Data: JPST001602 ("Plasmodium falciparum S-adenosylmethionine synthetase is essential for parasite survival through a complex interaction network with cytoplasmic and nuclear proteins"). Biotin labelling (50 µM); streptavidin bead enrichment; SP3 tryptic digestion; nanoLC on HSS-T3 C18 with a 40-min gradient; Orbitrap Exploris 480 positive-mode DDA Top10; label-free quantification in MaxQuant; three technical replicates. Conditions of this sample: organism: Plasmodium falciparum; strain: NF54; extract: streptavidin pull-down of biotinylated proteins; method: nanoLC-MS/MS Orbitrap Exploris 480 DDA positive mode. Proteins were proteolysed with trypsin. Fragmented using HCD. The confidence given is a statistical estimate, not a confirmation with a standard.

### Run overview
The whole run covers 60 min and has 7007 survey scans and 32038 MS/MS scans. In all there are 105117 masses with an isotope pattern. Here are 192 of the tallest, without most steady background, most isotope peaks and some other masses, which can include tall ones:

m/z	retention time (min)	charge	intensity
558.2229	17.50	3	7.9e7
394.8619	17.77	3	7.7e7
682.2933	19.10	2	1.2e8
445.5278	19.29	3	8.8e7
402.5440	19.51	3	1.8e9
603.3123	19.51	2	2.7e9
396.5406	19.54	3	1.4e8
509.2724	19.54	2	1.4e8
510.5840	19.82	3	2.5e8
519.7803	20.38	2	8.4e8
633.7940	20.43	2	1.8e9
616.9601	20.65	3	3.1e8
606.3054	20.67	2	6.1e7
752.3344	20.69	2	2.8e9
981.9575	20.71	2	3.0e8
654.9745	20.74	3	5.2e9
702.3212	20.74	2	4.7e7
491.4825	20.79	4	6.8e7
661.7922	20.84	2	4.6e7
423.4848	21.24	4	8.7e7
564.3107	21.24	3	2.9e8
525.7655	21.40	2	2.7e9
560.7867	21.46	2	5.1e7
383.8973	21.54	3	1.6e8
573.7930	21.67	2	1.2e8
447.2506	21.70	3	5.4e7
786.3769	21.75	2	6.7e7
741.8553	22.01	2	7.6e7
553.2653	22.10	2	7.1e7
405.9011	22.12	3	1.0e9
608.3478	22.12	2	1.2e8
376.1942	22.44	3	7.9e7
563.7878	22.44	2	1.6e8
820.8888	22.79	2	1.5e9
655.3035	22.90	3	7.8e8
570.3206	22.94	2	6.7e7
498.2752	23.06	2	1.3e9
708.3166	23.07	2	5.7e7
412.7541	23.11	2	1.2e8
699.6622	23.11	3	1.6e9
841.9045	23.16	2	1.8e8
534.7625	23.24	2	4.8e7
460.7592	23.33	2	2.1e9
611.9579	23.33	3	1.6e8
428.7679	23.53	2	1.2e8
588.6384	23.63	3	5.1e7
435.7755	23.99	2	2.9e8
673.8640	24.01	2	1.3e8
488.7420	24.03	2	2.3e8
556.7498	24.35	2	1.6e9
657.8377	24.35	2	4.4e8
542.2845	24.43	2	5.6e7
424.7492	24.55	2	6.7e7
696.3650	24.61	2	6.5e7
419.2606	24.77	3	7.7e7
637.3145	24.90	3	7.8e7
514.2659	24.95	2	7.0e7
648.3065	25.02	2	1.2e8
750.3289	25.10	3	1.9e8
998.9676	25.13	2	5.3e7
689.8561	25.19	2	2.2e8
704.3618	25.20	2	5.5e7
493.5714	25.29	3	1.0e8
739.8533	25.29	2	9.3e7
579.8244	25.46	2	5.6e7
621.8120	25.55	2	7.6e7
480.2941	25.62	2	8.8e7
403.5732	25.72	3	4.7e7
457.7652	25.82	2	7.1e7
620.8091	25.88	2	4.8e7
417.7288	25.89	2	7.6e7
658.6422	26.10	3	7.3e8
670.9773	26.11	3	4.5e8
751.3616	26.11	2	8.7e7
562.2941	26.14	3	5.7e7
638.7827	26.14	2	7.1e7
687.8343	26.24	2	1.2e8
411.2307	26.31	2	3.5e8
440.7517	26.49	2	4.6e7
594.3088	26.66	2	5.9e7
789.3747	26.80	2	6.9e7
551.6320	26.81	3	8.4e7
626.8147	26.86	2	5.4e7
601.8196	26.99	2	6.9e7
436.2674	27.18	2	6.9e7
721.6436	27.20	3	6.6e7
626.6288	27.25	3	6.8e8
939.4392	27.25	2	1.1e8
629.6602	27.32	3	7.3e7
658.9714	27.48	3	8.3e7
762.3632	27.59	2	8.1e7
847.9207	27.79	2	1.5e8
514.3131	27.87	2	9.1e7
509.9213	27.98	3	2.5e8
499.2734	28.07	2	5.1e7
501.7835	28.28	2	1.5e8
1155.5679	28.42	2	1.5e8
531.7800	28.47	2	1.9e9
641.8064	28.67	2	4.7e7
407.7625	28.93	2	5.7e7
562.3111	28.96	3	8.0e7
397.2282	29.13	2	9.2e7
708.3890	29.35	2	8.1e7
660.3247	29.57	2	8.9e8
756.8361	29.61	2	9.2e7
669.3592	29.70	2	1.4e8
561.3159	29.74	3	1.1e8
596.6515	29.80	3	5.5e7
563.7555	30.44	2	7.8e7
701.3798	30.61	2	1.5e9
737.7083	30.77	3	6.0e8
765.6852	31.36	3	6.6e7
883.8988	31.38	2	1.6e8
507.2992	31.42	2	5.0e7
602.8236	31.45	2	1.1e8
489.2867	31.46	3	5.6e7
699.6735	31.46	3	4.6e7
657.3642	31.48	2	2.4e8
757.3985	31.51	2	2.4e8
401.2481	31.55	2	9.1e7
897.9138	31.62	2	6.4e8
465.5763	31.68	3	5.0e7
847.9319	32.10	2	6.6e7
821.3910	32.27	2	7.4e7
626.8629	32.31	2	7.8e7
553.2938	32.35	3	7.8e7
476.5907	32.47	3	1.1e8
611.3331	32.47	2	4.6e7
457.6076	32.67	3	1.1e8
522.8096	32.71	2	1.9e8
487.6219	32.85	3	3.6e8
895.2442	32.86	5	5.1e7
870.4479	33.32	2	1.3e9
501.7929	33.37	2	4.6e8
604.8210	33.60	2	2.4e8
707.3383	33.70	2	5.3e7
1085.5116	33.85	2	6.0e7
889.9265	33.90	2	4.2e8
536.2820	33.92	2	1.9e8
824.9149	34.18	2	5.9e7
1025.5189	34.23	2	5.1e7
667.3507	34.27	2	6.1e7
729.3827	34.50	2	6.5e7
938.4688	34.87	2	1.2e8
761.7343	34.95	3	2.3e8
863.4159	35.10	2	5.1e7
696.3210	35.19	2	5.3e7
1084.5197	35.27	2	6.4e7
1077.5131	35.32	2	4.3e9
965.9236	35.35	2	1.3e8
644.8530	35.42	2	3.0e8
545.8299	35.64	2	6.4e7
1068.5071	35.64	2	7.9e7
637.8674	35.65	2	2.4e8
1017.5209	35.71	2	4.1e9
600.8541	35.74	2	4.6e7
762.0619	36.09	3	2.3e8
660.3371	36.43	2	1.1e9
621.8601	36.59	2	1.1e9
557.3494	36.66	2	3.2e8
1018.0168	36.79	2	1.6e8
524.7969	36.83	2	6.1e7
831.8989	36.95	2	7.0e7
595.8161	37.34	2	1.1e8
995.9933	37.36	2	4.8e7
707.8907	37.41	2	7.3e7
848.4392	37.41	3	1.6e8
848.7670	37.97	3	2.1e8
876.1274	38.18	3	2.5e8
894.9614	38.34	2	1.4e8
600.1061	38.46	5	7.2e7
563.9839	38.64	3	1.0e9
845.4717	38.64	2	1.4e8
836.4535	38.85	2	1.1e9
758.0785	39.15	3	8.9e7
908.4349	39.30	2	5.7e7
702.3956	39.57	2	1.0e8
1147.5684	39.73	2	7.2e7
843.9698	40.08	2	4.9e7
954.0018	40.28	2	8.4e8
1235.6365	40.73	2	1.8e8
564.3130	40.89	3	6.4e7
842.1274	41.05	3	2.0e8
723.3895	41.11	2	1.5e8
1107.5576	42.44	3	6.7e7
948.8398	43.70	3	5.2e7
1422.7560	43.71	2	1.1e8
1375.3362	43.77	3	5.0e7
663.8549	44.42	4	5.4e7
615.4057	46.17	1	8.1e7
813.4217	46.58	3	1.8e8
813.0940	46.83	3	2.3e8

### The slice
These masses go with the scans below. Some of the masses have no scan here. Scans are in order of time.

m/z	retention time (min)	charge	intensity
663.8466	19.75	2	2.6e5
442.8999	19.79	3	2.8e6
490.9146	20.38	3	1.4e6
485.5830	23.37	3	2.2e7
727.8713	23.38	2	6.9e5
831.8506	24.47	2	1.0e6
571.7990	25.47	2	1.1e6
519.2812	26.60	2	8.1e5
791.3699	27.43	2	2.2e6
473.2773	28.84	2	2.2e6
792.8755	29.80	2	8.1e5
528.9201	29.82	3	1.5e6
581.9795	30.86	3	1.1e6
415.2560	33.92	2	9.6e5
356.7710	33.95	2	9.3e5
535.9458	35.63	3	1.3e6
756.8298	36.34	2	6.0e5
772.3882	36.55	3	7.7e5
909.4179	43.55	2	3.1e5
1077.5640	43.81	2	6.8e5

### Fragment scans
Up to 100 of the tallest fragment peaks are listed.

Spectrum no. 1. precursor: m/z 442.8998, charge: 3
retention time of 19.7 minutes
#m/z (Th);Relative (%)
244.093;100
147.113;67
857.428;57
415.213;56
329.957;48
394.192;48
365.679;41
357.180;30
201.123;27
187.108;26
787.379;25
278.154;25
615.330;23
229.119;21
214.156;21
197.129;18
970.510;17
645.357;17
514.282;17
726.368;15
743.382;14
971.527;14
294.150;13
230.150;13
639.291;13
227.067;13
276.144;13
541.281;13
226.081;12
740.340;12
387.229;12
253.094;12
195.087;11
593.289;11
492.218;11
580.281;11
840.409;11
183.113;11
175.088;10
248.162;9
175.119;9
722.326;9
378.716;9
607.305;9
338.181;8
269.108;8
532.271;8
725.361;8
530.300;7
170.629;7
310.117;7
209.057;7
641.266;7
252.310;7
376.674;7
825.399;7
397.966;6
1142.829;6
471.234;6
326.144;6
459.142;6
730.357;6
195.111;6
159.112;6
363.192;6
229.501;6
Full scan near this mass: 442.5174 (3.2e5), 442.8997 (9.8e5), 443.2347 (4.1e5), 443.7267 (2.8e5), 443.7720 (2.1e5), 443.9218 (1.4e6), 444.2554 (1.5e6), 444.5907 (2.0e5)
Candidate: IDQINQTVHMK - firm
Peaks accounted for: 147.113 y1 | 201.123 a2 | 229.119 b2 | 278.154 y2 | 338.181 internal TVH | 357.180 b3 | 363.192 y6-H2O^2 | 415.213 y3 | 514.282 y4 | 541.281 y9-NH3^2 | 607.305 y10^2 | 615.330 y5 | 726.368 y6-NH3 | 743.382 y6 | 840.409 y7-NH3 | 857.428 y7 | 970.510 y8

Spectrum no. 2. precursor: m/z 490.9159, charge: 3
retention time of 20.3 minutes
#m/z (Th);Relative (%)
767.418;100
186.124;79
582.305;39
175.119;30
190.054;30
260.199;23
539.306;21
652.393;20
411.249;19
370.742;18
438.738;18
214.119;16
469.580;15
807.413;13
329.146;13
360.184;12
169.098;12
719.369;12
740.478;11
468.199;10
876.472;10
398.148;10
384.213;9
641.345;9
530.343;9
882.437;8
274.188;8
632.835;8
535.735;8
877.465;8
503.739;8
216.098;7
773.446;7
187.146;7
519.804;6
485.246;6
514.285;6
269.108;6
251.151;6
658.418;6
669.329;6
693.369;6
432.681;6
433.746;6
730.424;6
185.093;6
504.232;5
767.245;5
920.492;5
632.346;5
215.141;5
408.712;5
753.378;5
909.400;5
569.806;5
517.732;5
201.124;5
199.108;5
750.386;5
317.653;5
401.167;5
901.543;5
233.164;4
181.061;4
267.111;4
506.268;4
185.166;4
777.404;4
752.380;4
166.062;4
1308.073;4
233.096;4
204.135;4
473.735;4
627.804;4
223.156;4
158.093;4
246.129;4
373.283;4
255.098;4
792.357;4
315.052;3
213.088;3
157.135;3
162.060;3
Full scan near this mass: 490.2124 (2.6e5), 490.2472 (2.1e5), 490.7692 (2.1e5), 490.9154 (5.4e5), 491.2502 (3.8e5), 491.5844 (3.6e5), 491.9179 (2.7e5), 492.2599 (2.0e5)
Candidate: [Acetyl]-M[Oxidation]ENHKDDAVLLK - good
Peaks accounted for: 162.060 a1 | 187.146 y3^2 | 190.054 b1 | 255.098 b2-CH4SO | 260.199 y2 | 373.283 y3 | 469.580 p-CH4SO^3 | 485.246 p-NH3^3 | 519.804 y9^2 | 632.346 y11-H2O^2 | 632.835 y11-NH3^2 | 641.345 y11^2 | 658.418 y6 | 773.446 y7 | 901.543 y8

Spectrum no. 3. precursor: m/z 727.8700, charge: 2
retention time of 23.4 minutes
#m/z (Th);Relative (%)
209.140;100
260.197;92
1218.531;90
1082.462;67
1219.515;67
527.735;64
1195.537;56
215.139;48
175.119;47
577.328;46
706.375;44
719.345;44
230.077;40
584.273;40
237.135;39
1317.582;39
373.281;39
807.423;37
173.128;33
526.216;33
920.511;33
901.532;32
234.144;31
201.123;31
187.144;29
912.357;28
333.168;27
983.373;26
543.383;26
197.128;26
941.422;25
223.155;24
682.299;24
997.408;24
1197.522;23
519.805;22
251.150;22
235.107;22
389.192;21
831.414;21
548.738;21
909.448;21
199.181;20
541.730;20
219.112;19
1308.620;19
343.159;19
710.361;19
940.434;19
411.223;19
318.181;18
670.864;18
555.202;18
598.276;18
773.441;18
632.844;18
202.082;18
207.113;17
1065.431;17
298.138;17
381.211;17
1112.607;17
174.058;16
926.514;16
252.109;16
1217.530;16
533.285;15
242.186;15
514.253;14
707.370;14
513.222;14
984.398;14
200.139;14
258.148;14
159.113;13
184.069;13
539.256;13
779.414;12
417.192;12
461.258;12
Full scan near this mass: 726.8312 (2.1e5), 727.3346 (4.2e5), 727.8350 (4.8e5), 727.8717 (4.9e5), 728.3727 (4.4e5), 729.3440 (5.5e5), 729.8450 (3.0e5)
Relative to scan 2, the neutral mass is about 16.00 Da lighter. Recurring here: scan 2's y2, y3, y7, y8 and y9^2. Shifted by that mass: scan 2's b1 to 174.058.
Candidate: [Acetyl]-MENHKDDAVLLK - firm
Peaks accounted for: 174.058 b1 | 242.186 y2-H2O | 260.197 y2 | 373.281 y3 | 519.805 y9^2 | 541.730 b9^2 | 543.383 y5 | 598.276 b10^2 | 682.299 b5 | 719.345 p-NH3^2 | 773.441 y7 | 901.532 y8 | 912.357 b7 | 983.373 b8 | 1065.431 b9-NH3 | 1082.462 b9 | 1195.537 b10 | 1308.620 b11

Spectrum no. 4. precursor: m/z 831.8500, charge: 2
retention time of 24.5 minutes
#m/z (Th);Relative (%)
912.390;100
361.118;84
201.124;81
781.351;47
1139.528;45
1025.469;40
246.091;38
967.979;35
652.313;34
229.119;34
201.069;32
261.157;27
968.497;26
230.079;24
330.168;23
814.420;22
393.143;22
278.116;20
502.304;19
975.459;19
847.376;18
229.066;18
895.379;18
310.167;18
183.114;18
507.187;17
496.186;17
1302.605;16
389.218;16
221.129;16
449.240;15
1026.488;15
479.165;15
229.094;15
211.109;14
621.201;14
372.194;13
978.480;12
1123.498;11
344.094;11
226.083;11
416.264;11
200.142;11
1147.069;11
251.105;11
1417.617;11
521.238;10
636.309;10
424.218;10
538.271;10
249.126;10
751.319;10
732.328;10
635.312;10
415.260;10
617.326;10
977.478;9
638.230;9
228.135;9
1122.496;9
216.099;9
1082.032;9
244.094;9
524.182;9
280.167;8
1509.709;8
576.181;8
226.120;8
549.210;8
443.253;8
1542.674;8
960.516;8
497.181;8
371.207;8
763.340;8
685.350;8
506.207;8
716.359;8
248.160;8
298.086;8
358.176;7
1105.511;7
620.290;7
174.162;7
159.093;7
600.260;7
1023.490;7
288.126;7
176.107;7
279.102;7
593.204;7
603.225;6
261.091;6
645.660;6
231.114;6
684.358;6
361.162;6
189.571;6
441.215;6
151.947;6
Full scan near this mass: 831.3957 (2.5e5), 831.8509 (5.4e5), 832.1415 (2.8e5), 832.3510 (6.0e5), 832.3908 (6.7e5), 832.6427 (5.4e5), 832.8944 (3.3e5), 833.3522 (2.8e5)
Candidate: MNDYNIMENNNYK - firm
Peaks accounted for: 229.066 b2-NH3 | 246.091 b2 | 344.094 b3-NH3 | 361.118 b3 | 393.143 internal NDY | 424.218 y3 | 496.186 a4 | 507.187 internal NDYN | 521.238 y4-NH3 | 524.182 b4 | 538.271 y4 | 621.201 b5-NH3 | 638.230 b5 | 652.313 y5 | 751.319 b6 | 763.340 y6-H2O | 781.351 y6 | 895.379 y7-NH3 | 912.390 y7 | 1025.469 y8 | 1122.496 y9-NH3 | 1123.498 y9-NH3+i | 1139.528 y9 | 1417.617 y11

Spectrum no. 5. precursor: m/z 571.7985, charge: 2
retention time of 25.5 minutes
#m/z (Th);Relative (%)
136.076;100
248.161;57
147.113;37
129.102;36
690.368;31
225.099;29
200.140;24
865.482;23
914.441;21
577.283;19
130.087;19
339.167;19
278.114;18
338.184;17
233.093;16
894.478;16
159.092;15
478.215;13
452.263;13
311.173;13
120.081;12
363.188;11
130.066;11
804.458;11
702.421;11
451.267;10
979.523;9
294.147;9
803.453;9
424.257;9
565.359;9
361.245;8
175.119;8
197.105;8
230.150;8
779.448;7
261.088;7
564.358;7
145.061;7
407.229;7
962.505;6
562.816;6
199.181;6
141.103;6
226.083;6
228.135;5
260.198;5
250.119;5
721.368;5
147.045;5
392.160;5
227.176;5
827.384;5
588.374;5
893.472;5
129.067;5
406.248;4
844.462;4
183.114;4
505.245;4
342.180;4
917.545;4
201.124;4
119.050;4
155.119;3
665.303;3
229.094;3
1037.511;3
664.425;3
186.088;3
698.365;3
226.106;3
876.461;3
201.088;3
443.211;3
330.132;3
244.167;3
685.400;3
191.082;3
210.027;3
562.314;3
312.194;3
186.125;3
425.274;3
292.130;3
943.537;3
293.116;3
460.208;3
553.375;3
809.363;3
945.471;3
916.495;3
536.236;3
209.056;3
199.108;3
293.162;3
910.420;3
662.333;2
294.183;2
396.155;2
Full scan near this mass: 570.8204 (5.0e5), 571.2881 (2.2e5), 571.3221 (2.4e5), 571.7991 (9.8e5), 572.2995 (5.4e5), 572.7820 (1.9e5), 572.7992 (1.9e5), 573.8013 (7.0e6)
Candidate: YNYNNLLTK - firm
Peaks accounted for: 129.102 y1-H2O | 130.087 y1-NH3 | 136.076 Imm-Y | 147.113 y1 | 230.150 y2-H2O | 248.161 y2 | 250.119 a2 | 261.088 b2-NH3 | 278.114 b2 | 342.180 internal NNL | 361.245 y3 | 392.160 internal NYN | 505.245 internal YNNL | 588.374 y5 | 702.421 y6 | 865.482 y7 | 962.505 y8-NH3 | 979.523 y8

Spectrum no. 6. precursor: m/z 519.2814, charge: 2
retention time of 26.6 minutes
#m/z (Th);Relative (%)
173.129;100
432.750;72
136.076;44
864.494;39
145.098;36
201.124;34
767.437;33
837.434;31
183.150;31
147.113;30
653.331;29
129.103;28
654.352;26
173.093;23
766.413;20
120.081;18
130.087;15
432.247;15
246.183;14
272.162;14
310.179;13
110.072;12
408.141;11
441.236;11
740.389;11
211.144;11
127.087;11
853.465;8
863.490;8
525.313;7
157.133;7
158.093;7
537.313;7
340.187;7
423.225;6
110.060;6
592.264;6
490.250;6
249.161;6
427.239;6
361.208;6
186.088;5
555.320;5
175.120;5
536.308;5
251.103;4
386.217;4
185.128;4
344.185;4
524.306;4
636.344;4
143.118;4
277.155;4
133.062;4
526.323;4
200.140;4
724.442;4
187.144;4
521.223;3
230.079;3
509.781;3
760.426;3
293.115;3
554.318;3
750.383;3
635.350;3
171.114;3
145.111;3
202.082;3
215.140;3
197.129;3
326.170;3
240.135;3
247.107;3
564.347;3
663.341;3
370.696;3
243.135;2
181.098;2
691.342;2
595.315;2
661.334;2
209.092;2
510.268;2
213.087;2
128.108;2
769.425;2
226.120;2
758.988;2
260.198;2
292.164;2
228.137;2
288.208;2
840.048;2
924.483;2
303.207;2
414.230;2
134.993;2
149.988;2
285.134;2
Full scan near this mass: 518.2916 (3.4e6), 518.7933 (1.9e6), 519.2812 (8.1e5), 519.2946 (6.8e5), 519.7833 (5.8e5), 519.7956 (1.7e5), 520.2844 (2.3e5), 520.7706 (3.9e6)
Candidate: SLALYEDVK - firm
Peaks accounted for: 129.103 y1-H2O | 130.087 y1-NH3 | 136.076 Imm-Y | 147.113 y1 | 173.129 a2 | 201.124 b2 | 246.183 y2 | 272.162 b3 | 344.185 y3-NH3 | 361.208 y3 | 408.141 internal YED | 490.250 y4 | 510.268 p-H2O^2 | 521.223 internal LYED | 837.434 y7

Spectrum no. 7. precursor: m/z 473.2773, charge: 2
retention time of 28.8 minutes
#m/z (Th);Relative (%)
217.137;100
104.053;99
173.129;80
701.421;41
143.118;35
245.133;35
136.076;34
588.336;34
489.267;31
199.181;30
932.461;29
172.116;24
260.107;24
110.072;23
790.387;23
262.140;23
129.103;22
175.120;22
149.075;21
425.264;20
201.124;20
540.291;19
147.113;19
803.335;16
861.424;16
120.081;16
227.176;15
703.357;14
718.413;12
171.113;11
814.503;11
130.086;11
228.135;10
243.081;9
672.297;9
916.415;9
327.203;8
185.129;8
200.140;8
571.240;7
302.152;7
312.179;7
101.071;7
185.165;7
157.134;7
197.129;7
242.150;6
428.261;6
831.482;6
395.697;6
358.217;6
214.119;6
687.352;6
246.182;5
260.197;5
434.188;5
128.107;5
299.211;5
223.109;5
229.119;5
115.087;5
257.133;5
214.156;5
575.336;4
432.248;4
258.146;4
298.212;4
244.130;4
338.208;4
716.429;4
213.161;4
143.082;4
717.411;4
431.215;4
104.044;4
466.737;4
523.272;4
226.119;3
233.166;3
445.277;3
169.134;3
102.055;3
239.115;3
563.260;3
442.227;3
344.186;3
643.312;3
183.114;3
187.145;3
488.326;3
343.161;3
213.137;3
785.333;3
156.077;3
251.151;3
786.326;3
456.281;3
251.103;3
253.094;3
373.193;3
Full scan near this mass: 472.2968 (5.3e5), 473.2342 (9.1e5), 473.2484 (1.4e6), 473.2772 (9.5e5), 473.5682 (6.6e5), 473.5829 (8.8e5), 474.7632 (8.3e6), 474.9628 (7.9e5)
Candidate: MLIVGGIDK - firm
Peaks accounted for: 104.053 Imm-M | 129.103 y1-H2O | 130.086 y1-NH3 | 147.113 y1 | 214.119 internal VGG | 217.137 a2 | 228.135 internal GGI | 244.130 y2-H2O | 245.133 b2 | 262.140 y2 | 327.203 internal IVGG | 343.161 internal GGID | 358.217 b3 | 432.248 y4 | 489.267 y5 | 588.336 y6 | 701.421 y7 | 814.503 y8
Another precursor seems to contribute: SIGIMIMTHGDDK, 3+, precursor 473.23. Ions: 201.124 b2 | 258.146 b3 | 434.188 y4 | 672.297 y6 | 803.335 y7 | 916.415 y8

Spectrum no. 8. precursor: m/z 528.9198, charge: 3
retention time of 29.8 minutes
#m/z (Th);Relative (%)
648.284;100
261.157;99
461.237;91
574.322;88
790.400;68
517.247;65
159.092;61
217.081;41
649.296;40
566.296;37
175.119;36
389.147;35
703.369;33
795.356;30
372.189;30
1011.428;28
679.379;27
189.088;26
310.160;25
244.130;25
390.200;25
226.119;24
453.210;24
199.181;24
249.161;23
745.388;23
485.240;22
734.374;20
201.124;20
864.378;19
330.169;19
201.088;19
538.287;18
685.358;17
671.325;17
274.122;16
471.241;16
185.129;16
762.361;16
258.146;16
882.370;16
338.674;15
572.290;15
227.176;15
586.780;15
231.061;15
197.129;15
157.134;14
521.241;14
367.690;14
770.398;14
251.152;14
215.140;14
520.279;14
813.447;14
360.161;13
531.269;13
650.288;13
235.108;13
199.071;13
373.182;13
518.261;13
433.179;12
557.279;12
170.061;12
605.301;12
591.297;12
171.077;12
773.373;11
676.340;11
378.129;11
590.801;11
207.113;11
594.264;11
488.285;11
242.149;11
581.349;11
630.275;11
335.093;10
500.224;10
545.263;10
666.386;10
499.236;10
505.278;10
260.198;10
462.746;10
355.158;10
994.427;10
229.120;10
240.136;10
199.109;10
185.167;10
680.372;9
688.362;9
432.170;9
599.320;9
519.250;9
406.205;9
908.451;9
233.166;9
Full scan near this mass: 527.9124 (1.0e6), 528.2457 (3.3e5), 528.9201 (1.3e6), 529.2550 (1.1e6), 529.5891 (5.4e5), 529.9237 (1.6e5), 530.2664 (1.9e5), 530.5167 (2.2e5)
Candidate: KC[Carbamidomethyl]LDMFSELAENK - firm
Peaks accounted for: 244.130 y2-NH3 | 261.157 y2 | 330.169 internal SEL | 360.161 internal LDM | 372.189 y3-H2O | 390.200 y3 | 433.179 b7-NH3^2 | 461.237 y4 | 499.236 b4-H2O | 500.224 b4-NH3 | 517.247 b4 | 574.322 y5 | 630.275 b5-H2O | 648.284 b5 | 685.358 y6-H2O | 703.369 y6 | 773.373 y7-NH3 | 790.400 y7 | 795.356 b6 | 864.378 b7-H2O | 1011.428 b8

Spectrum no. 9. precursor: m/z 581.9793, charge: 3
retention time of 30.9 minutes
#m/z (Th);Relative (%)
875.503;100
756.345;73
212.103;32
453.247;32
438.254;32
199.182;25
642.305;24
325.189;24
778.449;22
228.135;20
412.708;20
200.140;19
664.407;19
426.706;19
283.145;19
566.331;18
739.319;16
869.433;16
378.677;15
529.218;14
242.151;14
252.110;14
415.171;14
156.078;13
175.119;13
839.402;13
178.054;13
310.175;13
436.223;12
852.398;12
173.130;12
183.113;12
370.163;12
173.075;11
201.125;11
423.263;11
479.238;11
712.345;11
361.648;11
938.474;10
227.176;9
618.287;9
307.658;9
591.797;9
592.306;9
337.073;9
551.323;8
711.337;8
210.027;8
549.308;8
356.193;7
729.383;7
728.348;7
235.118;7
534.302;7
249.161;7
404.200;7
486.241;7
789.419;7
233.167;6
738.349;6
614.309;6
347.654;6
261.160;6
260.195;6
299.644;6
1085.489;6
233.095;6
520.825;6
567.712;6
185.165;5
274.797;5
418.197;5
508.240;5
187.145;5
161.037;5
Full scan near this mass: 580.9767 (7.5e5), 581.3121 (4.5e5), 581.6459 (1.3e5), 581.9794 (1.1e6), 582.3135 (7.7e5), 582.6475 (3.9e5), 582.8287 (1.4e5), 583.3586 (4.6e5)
Candidate: YNHNLNIPNLQIYK - firm
Peaks accounted for: 200.140 internal NL-CO | 212.103 internal PN | 228.135 internal NL | 242.151 internal LQ | 252.110 internal NH | 310.175 y2 | 325.189 internal NIP | 356.193 internal NLQ | 370.163 b6-NH3^2 | 378.677 b6^2 | 415.171 b3 | 423.263 y3 | 426.706 b7-NH3^2 | 438.254 y7^2 | 453.247 internal PNLQ | 479.238 internal NHNL | 529.218 b4 | 551.323 y4 | 566.331 internal PNLQI | 614.309 a5 | 642.305 b5 | 664.407 y5 | 728.348 a6 | 739.319 b6-NH3 | 756.345 b6 | 778.449 y6 | 852.398 b7-NH3 | 869.433 b7 | 875.503 y7

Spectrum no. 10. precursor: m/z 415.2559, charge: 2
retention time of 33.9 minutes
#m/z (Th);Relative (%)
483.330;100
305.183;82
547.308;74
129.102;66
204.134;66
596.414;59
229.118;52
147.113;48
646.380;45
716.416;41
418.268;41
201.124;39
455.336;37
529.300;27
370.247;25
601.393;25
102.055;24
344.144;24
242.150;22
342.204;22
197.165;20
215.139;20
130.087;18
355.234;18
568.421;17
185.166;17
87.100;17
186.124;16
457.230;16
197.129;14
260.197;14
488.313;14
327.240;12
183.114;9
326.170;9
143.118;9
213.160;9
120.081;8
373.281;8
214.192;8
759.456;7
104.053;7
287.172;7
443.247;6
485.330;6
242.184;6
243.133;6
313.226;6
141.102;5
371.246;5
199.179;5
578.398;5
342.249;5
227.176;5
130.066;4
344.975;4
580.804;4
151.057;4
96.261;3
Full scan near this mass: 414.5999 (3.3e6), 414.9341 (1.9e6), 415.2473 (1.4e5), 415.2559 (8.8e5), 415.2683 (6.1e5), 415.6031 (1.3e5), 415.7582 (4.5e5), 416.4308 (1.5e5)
Candidate: LDLDLLK - tentative; else IDIDLLK - tentative
Peaks accounted for (best match): 129.102 y1-H2O | 130.087 y1-NH3 | 147.113 y1 | 201.124 a2 | 229.118 b2 | 260.197 y2 | 342.204 b3 | 344.144 internal DLD | 373.281 y3 | 457.230 b4 | 488.313 y4 | 601.393 y5 | 716.416 y6
Another precursor seems to contribute: KLAGILVELTGK, 3+, precursor 414.60. Ions: 204.134 y2 | 242.184 b2 | 305.183 y3 | 313.226 b3 | 370.247 b4 | 418.268 y4 | 483.330 b5 | 547.308 y5 | 596.414 b6 | 646.380 y6

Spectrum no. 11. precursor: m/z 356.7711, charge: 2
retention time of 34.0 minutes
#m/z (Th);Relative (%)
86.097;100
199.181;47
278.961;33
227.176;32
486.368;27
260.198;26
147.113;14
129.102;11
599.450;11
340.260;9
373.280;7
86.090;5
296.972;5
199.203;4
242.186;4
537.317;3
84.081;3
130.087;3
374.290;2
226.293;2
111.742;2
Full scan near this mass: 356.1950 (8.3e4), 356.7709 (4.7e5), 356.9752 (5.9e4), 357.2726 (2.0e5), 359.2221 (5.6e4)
Candidate: not identified

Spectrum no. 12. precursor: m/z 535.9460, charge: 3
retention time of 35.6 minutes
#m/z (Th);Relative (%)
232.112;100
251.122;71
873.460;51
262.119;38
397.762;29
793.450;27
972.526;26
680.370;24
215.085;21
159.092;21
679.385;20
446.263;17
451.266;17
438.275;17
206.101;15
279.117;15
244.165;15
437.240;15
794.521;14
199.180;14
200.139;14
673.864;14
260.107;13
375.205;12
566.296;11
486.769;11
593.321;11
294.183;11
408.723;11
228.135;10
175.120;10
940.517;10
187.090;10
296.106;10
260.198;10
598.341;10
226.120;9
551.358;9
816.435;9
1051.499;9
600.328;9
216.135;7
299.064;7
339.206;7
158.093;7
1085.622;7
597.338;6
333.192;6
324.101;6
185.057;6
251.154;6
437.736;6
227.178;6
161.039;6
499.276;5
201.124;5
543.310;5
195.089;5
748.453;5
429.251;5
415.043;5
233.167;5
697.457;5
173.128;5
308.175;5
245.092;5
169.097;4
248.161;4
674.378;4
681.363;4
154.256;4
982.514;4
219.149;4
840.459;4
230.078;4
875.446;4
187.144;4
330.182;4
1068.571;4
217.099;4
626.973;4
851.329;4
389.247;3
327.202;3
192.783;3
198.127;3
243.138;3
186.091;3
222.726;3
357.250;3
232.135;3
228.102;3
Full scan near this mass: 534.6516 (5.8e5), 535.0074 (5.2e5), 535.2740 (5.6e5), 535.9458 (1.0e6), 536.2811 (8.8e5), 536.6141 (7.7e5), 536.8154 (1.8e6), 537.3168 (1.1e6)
Candidate: C[Carbamidomethyl]VFNLVGHLDYIR - firm
Peaks accounted for: 158.093 y1-NH3 | 175.120 y1 | 232.112 a2 | 260.107 b2 | 308.175 internal GHL | 327.202 internal NLV | 375.205 internal FNL | 408.723 y6^2 | 437.240 y7^2 | 451.266 y3 | 486.769 y8^2 | 543.310 y9^2 | 566.296 y4 | 600.328 y10^2 | 673.864 y11^2 | 679.385 y5 | 816.435 y6 | 873.460 y7 | 972.526 y8 | 1068.571 y9-NH3 | 1085.622 y9

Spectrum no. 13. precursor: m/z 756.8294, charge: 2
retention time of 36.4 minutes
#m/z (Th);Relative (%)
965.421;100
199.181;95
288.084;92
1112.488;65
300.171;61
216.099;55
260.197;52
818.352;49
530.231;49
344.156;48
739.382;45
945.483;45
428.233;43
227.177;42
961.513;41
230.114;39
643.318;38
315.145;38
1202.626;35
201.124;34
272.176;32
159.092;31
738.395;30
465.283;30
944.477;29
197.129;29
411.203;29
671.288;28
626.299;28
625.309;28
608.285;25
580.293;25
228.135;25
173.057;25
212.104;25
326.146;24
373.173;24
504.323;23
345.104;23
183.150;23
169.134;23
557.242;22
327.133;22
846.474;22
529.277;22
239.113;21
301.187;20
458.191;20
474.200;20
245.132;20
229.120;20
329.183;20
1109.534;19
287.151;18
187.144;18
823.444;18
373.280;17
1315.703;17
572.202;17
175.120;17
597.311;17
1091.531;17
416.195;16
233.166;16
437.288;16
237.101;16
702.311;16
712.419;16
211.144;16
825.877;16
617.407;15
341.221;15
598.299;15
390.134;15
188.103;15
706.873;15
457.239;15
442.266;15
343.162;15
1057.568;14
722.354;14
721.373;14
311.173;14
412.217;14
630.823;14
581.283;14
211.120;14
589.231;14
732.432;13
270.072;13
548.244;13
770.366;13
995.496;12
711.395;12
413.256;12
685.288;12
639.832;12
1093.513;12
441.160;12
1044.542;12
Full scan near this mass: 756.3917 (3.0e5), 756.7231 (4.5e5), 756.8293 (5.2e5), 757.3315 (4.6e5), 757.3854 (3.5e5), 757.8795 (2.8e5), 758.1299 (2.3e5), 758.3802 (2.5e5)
Candidate: GDDLFFFNC[Carbamidomethyl]SYK - firm
Peaks accounted for: 173.057 b2 | 270.072 b3-H2O | 288.084 b3 | 530.231 b5-H2O | 548.244 b5 | 557.242 y4 | 671.288 y5 | 818.352 y6 | 965.421 y7 | 1112.488 y8

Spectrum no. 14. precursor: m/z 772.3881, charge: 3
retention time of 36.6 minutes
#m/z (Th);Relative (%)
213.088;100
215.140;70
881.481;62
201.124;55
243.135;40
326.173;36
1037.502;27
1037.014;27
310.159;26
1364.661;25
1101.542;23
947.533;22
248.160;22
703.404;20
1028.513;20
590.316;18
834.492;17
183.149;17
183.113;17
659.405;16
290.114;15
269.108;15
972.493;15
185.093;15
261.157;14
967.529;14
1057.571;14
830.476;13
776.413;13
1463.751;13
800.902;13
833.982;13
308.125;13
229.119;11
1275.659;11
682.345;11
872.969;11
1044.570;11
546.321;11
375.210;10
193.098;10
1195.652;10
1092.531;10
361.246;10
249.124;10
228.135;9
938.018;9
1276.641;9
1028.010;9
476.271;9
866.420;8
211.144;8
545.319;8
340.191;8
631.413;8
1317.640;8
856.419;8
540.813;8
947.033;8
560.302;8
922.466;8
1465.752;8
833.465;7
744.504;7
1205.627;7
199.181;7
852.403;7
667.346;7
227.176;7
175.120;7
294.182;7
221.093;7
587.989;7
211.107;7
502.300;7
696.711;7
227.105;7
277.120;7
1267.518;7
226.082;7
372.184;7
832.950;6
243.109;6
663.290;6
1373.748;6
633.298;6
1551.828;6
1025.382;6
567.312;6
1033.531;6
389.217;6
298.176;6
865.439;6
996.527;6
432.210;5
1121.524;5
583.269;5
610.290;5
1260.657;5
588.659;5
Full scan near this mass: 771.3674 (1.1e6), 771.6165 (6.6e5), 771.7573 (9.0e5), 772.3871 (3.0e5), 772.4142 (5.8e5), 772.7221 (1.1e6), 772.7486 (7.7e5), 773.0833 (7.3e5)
Candidate: IEETLEHVC[Carbamidomethyl]FK[Biotin]INDLTK - good
Peaks accounted for: 215.140 a2 | 243.135 b2 | 248.160 y2 | 361.246 y3 | 476.271 y4 | 590.316 y5 | 703.404 y6 | 800.902 y11^2 | 852.403 b7 | 856.419 y12-H2O^2 | 865.439 y12^2 | 972.493 y14^2 | 1028.010 y15-H2O^2 | 1028.513 y15-NH3^2 | 1037.014 y15^2 | 1057.571 y7 | 1092.531 y16-H2O^2 | 1101.542 y16^2 | 1364.661 y9 | 1463.751 y10

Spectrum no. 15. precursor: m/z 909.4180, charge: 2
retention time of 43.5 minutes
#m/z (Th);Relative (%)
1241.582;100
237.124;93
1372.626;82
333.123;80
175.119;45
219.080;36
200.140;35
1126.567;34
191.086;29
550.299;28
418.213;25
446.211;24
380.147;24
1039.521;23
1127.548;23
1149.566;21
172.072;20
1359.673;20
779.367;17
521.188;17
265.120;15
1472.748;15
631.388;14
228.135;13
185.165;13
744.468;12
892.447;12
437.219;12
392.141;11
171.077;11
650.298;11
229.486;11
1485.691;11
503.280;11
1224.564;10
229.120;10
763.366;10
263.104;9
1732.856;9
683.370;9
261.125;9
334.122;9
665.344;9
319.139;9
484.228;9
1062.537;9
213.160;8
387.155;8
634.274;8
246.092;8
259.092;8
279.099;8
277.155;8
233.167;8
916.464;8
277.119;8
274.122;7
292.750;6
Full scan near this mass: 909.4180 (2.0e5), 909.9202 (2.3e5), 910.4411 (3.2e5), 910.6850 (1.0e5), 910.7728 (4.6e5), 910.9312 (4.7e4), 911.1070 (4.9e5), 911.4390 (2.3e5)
Candidate: SMNIMN[Deamidated]SFINDIFDR - good
Peaks accounted for: 175.119 y1 | 191.086 a2 | 200.140 internal NI-CO | 219.080 b2 | 228.135 internal NI | 229.120 internal DI | 246.092 internal MN | 263.104 internal FD | 333.123 b3 | 418.213 a4 | 437.219 y3 | 446.211 b4 | 550.299 y4 | 779.367 y6 | 892.447 y7 | 1039.521 y8 | 1126.567 y9 | 1224.564 y10-NH3 | 1241.582 y10 | 1372.626 y11 | 1485.691 y12

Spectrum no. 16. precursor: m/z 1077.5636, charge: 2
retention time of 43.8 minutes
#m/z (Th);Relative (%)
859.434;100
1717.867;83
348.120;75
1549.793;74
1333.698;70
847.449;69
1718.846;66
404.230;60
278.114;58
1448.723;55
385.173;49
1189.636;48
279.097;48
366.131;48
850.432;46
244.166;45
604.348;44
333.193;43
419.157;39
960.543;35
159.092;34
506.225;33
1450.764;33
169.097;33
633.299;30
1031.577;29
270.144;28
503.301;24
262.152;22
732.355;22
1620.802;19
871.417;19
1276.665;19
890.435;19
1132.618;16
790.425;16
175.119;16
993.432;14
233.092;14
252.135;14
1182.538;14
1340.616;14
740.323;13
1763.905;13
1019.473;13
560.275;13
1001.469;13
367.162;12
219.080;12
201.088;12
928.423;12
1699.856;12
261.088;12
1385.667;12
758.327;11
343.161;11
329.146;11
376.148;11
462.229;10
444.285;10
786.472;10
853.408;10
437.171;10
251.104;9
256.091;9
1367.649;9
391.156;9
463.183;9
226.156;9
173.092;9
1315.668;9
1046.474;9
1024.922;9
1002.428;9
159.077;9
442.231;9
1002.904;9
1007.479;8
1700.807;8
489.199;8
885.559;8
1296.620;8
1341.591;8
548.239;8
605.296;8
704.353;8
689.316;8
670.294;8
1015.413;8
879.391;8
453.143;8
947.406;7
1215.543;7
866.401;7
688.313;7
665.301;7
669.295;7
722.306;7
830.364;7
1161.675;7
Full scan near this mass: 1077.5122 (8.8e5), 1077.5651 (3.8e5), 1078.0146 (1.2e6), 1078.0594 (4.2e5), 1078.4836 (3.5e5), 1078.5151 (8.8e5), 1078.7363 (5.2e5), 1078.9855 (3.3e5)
Candidate: YNIDVVC[Carbamidomethyl]EYIVTQISIPK - good
Peaks accounted for: 226.156 y2-H2O | 244.166 y2 | 261.088 b2-NH3 | 278.114 b2 | 444.285 y4 | 489.199 b4-NH3 | 506.225 b4 | 605.296 b5 | 704.353 b6 | 786.472 y7 | 993.432 b8 | 1161.675 y10 | 1450.764 y12 | 1763.905 y15
Another precursor seems to contribute: YDSAPATDGSGTALGWTVAWK, 2+, precursor 1077.51. Ions: 279.097 b2 | 333.193 y2 | 366.131 b3 | 404.230 y3 | 437.171 b4 | 503.301 y4 | 604.348 y5 | 790.425 y6 | 847.449 y7 | 1132.618 y10 | 1189.636 y11 | 1276.665 y12 | 1333.698 y13 | 1448.723 y14 | 1620.802 y16 | 1717.867 y17

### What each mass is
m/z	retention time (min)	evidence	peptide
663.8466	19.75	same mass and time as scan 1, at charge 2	IDQINQTVHMK
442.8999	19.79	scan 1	IDQINQTVHMK
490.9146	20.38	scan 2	[Acetyl]-M[Oxidation]ENHKDDAVLLK
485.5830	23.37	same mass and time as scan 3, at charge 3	[Acetyl]-MENHKDDAVLLK
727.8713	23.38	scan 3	[Acetyl]-MENHKDDAVLLK
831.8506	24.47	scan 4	MNDYNIMENNNYK
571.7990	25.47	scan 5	YNYNNLLTK
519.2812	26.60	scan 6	SLALYEDVK
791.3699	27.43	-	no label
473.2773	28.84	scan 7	MLIVGGIDK
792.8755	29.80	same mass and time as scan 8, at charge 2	KC[Carbamidomethyl]LDMFSELAENK
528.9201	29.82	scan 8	KC[Carbamidomethyl]LDMFSELAENK
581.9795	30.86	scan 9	YNHNLNIPNLQIYK
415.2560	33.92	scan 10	LDLDLLK (I or L uncertain)
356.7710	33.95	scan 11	no label
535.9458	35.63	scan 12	C[Carbamidomethyl]VFNLVGHLDYIR
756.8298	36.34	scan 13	GDDLFFFNC[Carbamidomethyl]SYK
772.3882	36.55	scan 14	IEETLEHVC[Carbamidomethyl]FK[Biotin]INDLTK
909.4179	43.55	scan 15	SMNIMN[Deamidated]SFINDIFDR
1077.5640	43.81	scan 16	YNIDVVC[Carbamidomethyl]EYIVTQISIPK